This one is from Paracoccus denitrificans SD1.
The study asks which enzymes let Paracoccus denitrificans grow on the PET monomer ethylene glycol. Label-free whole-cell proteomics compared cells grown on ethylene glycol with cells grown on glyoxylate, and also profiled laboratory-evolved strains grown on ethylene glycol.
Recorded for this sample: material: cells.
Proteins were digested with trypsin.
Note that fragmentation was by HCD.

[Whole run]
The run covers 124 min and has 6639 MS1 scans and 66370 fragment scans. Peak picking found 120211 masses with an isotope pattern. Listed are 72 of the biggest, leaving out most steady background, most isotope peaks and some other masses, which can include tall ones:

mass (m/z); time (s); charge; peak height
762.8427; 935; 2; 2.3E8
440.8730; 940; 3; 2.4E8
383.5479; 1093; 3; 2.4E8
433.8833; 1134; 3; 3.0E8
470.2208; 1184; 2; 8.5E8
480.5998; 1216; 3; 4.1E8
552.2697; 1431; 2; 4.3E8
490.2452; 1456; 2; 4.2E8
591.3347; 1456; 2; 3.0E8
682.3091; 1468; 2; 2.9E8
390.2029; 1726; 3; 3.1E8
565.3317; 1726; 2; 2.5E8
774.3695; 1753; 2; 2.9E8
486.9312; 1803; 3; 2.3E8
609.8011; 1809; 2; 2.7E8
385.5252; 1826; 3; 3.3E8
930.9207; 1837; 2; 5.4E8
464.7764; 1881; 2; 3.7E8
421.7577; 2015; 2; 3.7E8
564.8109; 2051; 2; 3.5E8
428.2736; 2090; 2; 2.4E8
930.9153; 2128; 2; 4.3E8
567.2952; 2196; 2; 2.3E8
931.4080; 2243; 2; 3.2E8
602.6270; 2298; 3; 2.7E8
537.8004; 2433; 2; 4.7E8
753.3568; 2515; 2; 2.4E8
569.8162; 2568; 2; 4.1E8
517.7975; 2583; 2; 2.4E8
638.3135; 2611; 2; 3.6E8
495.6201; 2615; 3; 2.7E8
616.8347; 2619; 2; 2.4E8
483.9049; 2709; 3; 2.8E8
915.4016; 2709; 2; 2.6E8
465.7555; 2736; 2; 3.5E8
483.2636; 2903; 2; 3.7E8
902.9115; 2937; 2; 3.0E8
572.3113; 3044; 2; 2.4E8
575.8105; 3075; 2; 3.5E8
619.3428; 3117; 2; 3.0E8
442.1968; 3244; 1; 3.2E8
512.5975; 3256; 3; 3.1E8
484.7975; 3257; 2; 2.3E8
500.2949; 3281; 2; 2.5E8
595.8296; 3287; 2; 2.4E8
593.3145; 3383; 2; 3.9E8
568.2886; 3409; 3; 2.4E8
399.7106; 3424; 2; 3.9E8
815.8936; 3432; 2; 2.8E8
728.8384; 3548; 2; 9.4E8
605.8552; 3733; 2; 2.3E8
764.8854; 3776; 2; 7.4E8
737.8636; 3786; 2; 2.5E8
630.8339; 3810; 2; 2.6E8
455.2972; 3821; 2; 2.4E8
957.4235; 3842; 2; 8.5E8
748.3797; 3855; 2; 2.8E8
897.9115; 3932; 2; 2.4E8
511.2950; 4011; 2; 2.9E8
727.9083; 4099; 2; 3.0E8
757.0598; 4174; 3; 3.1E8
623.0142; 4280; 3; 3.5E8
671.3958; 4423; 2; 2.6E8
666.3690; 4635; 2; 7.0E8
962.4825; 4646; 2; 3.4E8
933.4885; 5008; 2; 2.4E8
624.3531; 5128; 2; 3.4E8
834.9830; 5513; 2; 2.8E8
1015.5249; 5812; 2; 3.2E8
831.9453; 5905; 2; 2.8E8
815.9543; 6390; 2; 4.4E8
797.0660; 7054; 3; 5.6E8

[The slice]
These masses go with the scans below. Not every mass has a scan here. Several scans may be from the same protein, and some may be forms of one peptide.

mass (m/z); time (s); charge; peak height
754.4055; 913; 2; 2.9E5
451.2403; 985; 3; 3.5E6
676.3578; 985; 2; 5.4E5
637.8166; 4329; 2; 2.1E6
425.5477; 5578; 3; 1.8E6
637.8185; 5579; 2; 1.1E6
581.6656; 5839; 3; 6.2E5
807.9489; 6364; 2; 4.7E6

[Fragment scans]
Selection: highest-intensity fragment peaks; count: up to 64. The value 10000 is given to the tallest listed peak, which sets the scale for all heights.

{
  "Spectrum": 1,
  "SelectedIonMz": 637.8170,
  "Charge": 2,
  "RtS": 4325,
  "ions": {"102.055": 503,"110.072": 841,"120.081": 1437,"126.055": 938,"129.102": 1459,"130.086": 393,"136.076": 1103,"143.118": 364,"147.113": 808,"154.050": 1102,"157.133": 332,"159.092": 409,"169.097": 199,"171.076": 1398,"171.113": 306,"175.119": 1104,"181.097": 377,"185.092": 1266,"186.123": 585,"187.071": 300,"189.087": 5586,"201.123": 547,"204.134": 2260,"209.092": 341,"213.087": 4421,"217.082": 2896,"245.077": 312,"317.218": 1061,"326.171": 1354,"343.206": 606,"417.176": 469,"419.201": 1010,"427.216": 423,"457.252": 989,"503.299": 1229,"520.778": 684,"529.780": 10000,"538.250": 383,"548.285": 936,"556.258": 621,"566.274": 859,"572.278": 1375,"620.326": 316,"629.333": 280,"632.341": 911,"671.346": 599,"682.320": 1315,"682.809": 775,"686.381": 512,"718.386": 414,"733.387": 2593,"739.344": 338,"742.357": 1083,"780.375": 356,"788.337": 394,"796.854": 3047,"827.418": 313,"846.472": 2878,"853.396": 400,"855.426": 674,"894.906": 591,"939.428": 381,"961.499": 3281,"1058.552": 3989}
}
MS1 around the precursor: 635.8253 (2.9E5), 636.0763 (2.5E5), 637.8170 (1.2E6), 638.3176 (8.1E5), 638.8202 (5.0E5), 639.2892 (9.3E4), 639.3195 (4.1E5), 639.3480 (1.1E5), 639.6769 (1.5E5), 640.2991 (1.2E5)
Peptide call: SEPDLTEWLGK
Posterior probability: 99%
Peak assignments: imm. E 102.055, y_1-H2O+ 129.102, y_1-NH3+ 130.086, internal LG-CO 143.118, y_1+ 147.113, imm. W 159.092, internal LG 171.113, internal PD-CO 185.092, y_2-H2O+ 186.123, a_2+ 189.087, y_2+ 204.134, internal PD 213.087, b_2+ 217.082, y_3+ 317.218, internal PDL 326.171, internal TEW 417.176, internal PDLT 427.216, y_4+ 503.299, y_9-H2O++ 520.778, y_9++ 529.780, internal PDLTE 556.258, y_5+ 632.341, y_6+ 733.387, y_7+ 846.472, y_8+ 961.499, y_9+ 1058.552

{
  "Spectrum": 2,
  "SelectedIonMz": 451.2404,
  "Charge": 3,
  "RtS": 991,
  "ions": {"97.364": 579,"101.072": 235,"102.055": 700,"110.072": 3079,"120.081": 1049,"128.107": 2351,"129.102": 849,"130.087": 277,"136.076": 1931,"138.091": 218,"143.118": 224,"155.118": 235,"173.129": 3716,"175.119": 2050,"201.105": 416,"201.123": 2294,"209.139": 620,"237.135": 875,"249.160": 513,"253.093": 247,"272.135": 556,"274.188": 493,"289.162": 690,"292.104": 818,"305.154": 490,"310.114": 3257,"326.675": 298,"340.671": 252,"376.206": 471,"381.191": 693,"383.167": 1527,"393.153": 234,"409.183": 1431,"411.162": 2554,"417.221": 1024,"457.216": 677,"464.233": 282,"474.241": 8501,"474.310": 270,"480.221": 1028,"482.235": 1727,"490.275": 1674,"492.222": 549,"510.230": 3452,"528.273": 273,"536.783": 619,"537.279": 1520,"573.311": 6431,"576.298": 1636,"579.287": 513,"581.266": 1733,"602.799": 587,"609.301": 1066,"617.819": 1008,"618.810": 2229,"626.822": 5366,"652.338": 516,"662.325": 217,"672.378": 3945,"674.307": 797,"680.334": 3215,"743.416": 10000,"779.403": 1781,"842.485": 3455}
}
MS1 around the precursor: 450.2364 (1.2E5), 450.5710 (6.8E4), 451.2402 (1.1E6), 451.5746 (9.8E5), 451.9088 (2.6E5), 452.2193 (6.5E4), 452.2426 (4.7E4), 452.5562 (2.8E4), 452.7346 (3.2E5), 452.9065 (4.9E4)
Peptide call: VTGDHVAVVGQNR
Posterior probability: 99%
Peak assignments: imm. Q 101.072, imm. H 110.072, a_2+ 173.129, y_1+ 175.119, b_2+ 201.123, internal HV-CO 209.139, internal HV 237.135, internal DH 253.093, y_2-NH3+ 272.135, y_2+ 289.162, b_6++ 305.154, internal GDH 310.114, b_7++ 340.671, internal GDHV 409.183, internal TGDH 411.162, y_3+ 417.221, y_4-NH3+ 457.216, y_4+ 474.241, a_5+ 482.235, y_9++ 490.275, b_5-H2O+ 492.222, b_5+ 510.230, y_5+ 573.311, y_11++ 576.298, b_6+ 609.301, y_12-H2O++ 617.819, y_12++ 626.822, a_7+ 652.338, b_7-H2O+ 662.325, y_6+ 672.378, b_7+ 680.334, y_7+ 743.416, b_8+ 779.403, y_8+ 842.485

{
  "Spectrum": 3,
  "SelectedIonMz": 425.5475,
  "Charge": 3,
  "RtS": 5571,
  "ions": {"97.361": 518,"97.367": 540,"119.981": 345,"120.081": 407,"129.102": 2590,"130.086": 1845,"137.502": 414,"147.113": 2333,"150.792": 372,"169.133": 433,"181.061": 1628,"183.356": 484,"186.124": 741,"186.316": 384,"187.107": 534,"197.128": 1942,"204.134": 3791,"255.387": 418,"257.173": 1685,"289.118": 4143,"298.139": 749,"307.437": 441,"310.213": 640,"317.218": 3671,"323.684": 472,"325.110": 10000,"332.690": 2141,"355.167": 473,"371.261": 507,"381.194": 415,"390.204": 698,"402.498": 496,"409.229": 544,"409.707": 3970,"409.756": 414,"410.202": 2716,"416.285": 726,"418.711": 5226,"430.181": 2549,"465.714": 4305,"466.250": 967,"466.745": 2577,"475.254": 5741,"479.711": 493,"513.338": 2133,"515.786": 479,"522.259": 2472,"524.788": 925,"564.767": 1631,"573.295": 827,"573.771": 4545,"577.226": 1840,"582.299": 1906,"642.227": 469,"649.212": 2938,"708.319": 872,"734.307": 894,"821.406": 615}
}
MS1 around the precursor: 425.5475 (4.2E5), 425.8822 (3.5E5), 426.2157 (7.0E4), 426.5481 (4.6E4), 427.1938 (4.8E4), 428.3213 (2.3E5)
Same neutral mass as scan 1, in a different charge state, but 21 min later. Shared peaks include that scan's y_1+, y_2+ and y_3+.
Peptide call: SEPDLTEWLGK
Posterior probability: 90%
Peak assignments: y_1-H2O+ 129.102, y_1-NH3+ 130.086, y_1+ 147.113, y_2-H2O+ 186.124, y_2-NH3+ 187.107, y_2+ 204.134, y_3+ 317.218

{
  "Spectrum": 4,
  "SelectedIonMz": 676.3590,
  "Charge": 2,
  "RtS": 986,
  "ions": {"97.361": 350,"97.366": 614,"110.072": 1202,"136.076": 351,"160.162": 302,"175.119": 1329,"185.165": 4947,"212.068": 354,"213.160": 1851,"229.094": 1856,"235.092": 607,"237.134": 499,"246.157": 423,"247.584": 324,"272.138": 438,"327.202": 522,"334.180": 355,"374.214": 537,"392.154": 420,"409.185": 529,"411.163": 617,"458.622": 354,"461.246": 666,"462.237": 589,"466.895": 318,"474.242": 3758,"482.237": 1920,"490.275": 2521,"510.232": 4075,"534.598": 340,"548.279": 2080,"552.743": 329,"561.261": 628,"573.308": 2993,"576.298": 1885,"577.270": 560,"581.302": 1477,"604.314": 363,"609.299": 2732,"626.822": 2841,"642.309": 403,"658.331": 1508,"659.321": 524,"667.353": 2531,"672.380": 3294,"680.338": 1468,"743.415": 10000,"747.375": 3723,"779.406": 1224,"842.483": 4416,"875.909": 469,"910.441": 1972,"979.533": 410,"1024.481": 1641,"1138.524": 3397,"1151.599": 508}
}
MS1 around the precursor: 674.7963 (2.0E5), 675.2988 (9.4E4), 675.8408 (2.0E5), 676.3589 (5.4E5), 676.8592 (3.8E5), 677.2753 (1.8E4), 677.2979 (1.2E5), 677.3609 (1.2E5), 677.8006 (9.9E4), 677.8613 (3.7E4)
The same neutral mass as scan 2, in a different charge state and at about the same time. Recurring here: scan 2's y_4+, y_5+, y_6+, y_7+, y_8+, y_9++, y_11++ and y_12++.
Peptide call: VTGDHVAVVGQNR
Posterior probability: 99%
Peak assignments: imm. H 110.072, y_1+ 175.119, internal HV 237.134, y_2-NH3+ 272.138, internal GDHV 409.185, internal TGDH 411.163, y_4+ 474.242, a_5+ 482.237, y_9++ 490.275, b_5+ 510.232, y_5+ 573.308, y_11++ 576.298, a_6+ 581.302, b_6+ 609.299, y_12++ 626.822, parent-H2O++ 667.353, y_6+ 672.380, b_7+ 680.338, y_7+ 743.415, b_8+ 779.406, y_8+ 842.483, y_9+ 979.533, y_11+ 1151.599
Further peaks fit a co-eluting peptide: VINNYAQSSGAAR, 2+, precursor 675.84. Ions: b_2+ 213.160, y_2+ 246.157, b_3+ 327.202, y_4+ 374.214, y_5+ 461.246, y_6+ 548.279, y_8+ 747.375, y_9+ 910.441, y_10+ 1024.481, y_11+ 1138.524

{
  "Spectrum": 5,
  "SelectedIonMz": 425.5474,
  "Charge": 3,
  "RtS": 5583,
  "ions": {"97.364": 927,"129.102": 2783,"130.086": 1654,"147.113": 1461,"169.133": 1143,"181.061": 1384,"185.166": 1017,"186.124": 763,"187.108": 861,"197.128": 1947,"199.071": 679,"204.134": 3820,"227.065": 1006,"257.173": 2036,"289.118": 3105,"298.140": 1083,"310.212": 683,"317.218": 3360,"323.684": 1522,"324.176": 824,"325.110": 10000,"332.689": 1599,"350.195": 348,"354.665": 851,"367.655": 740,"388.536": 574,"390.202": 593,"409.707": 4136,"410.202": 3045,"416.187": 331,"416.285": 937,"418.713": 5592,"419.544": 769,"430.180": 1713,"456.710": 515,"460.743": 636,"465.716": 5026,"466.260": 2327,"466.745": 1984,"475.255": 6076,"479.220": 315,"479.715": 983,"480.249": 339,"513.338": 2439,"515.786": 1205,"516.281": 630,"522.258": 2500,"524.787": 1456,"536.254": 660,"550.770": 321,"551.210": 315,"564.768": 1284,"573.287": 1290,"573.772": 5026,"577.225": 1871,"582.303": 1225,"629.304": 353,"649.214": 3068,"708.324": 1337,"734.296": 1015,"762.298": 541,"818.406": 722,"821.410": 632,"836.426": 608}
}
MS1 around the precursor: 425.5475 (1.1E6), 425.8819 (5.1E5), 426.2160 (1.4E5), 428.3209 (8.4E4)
Same precursor as scan 3 and at about the same time. Recurring here: scan 3's y_1+, y_2+ and y_3+.
Peptide call: SEPDLTEWLGK
Posterior probability: 90%
Peak assignments: y_1-H2O+ 129.102, y_1-NH3+ 130.086, y_1+ 147.113, y_2-H2O+ 186.124, y_2-NH3+ 187.108, b_2-H2O+ 199.071, y_2+ 204.134, y_3+ 317.218, parent-H2O+++ 419.544

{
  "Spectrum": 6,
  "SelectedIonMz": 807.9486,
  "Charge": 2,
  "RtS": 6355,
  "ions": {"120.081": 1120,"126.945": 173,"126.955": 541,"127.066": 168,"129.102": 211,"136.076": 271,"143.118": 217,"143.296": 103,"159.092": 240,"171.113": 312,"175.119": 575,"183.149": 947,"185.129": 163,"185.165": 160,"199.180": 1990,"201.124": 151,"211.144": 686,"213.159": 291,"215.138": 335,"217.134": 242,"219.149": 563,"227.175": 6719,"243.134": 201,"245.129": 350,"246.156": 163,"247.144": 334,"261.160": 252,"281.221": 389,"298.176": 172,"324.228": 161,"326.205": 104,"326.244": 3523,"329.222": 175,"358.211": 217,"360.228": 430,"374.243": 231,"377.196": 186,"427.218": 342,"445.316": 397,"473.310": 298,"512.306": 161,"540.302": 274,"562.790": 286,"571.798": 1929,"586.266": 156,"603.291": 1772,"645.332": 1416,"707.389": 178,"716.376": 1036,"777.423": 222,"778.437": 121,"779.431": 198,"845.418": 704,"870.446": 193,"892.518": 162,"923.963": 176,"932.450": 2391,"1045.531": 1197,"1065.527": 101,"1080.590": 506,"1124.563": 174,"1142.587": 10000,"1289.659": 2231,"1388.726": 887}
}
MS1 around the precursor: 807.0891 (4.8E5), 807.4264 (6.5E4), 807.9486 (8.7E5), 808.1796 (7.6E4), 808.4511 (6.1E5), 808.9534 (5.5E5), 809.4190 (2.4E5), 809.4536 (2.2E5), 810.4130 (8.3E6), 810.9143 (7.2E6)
Peptide call: LLVFPLSELPEMAR
Posterior probability: 99%
Peak assignments: imm. F 120.081, y_1+ 175.119, internal PL-CO 183.149, internal LV-CO 185.165, a_2+ 199.180, internal LS 201.124, internal PL 211.144, internal LV 213.159, internal EL-CO 215.138, internal FP-CO 217.134, internal VF-CO 219.149, b_2+ 227.175, internal EL 243.134, internal FP 245.129, y_2+ 246.156, internal VF 247.144, internal PLS 298.176, b_3+ 326.244, internal FPL 358.211, internal LVF 360.228, y_3+ 377.196, internal PLSE 427.218, a_4+ 445.316, b_4+ 473.310, internal PLSEL 540.302, y_10-H2O++ 562.790, y_10++ 571.798, y_5-NH3+ 586.266, y_5+ 603.291, y_11++ 645.332, y_6+ 716.376, y_7+ 845.418, y_8+ 932.450, y_9+ 1045.531, y_10+ 1142.587, y_11+ 1289.659, y_12+ 1388.726

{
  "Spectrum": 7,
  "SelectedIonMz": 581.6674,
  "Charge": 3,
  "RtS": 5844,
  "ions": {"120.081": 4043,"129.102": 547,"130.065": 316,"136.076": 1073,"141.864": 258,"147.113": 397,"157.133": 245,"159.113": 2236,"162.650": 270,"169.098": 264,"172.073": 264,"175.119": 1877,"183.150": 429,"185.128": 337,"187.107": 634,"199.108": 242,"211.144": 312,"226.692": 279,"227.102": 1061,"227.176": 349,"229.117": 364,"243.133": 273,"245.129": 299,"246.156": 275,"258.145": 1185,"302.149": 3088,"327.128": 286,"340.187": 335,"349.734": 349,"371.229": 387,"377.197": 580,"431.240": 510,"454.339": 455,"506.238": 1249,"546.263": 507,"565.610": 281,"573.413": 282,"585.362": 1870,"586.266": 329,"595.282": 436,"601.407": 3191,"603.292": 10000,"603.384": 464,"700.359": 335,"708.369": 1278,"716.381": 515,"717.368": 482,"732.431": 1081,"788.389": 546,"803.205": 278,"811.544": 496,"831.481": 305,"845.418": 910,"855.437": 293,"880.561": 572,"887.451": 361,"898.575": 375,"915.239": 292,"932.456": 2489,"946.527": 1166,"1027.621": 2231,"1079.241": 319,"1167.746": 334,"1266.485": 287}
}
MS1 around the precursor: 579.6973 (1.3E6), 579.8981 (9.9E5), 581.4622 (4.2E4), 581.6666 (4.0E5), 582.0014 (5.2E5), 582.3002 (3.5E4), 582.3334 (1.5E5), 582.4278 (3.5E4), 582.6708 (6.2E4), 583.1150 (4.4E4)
Against scan 6, the neutral mass is about 128.10 Da heavier. The peaks in common include that scan's y_1+, y_2+, y_3+, y_5+, y_6+, y_7+ and y_8+. Shifted by that mass: that scan's b_3+ to 454.339 (b_4+ here), b_4+ to 601.407 (b_5+ here).
Peptide call: KLLVFPLSELPEMAR
Posterior probability: 99%
Peak assignments: imm. F 120.081, y_1+ 175.119, internal PL-CO 183.150, internal PE-CO 199.108, internal PL 211.144, internal PE 227.102, internal LL 227.176, internal EL 243.133, internal FP 245.129, y_2+ 246.156, y_5++ 302.149, internal ELP 340.187, b_6++ 349.734, y_3+ 377.197, b_4+ 454.339, y_4+ 506.238, a_5+ 573.413, y_5-NH3+ 586.266, b_5+ 601.407, y_5+ 603.292, y_6+ 716.381, b_7+ 811.544, y_7+ 845.418, b_8-H2O+ 880.561, b_8+ 898.575, y_8+ 932.456, b_9+ 1027.621

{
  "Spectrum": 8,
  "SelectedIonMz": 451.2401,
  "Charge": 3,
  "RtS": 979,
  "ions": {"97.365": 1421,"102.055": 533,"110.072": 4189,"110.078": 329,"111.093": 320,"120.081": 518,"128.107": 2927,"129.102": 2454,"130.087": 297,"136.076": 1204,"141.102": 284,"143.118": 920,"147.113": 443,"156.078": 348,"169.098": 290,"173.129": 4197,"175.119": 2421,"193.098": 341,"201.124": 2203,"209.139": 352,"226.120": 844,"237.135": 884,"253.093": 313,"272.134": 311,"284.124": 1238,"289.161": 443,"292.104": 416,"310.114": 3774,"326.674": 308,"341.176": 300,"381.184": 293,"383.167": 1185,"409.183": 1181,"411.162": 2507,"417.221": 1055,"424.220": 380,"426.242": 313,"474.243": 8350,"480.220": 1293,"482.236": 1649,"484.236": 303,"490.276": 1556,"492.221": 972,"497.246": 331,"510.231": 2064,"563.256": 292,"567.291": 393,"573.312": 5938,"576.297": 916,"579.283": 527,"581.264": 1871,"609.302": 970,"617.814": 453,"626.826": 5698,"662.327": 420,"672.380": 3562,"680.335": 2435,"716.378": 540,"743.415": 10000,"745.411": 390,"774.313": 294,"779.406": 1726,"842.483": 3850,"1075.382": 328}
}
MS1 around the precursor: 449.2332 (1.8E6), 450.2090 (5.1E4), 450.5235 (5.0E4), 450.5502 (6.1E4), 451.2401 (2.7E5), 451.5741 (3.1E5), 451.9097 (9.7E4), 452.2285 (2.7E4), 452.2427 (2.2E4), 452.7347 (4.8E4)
Same precursor as scan 2 and at about the same time. Recurring here: scan 2's y_4+, y_5+, y_6+, y_7+, y_8+, y_9++, y_11++ and y_12++.
Peptide call: VTGDHVAVVGQNR
Posterior probability: 99%
Peak assignments: imm. H 110.072, a_2+ 173.129, y_1+ 175.119, b_2+ 201.124, internal HV-CO 209.139, internal HV 237.135, internal DH 253.093, y_2-NH3+ 272.134, y_2+ 289.161, internal GDH 310.114, internal GDHV 409.183, internal TGDH 411.162, y_3+ 417.221, y_4+ 474.243, a_5+ 482.236, y_9++ 490.276, b_5-H2O+ 492.221, b_5+ 510.231, y_11-H2O++ 567.291, y_5+ 573.312, y_11++ 576.297, b_6+ 609.302, y_12-H2O++ 617.814, y_12++ 626.826, b_7-H2O+ 662.327, y_6+ 672.380, b_7+ 680.335, y_7+ 743.415, b_8+ 779.406, y_8+ 842.483

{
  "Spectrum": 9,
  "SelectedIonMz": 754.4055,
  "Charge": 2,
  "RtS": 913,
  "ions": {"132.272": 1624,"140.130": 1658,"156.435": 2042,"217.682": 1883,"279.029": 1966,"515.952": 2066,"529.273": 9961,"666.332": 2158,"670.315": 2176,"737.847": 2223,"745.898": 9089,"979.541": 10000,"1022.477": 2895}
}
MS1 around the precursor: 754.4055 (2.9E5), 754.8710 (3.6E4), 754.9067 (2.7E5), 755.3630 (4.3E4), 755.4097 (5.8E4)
Peptide call: RVTGDHVAVVGQNR
Posterior probability: 60%
Peak assignments: b_5+ 529.273, b_6+ 666.332, parent-NH3++ 745.898, y_9+ 979.541

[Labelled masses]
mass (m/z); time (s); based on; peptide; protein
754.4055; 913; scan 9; RVTGDHVAVVGQNR (uncertain); parC, if the peptide is right
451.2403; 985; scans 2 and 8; VTGDHVAVVGQNR; parC
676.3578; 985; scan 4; VTGDHVAVVGQNR; parC
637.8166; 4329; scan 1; SEPDLTEWLGK; parC
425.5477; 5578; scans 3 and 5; SEPDLTEWLGK; parC
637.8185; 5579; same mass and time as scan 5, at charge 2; SEPDLTEWLGK; parC
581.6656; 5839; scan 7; KLLVFPLSELPEMAR; parC
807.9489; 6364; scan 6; LLVFPLSELPEMAR; parC

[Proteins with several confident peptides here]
- Scans 1, 2, 3, 4, 5, 6, 7 and 8: 4 peptides of DNA topoisomerase 4 subunit A (parC, A1B539). These scans cover residues 654-681 and 718-728 of its 747 residues. Scan 9 may belong here too.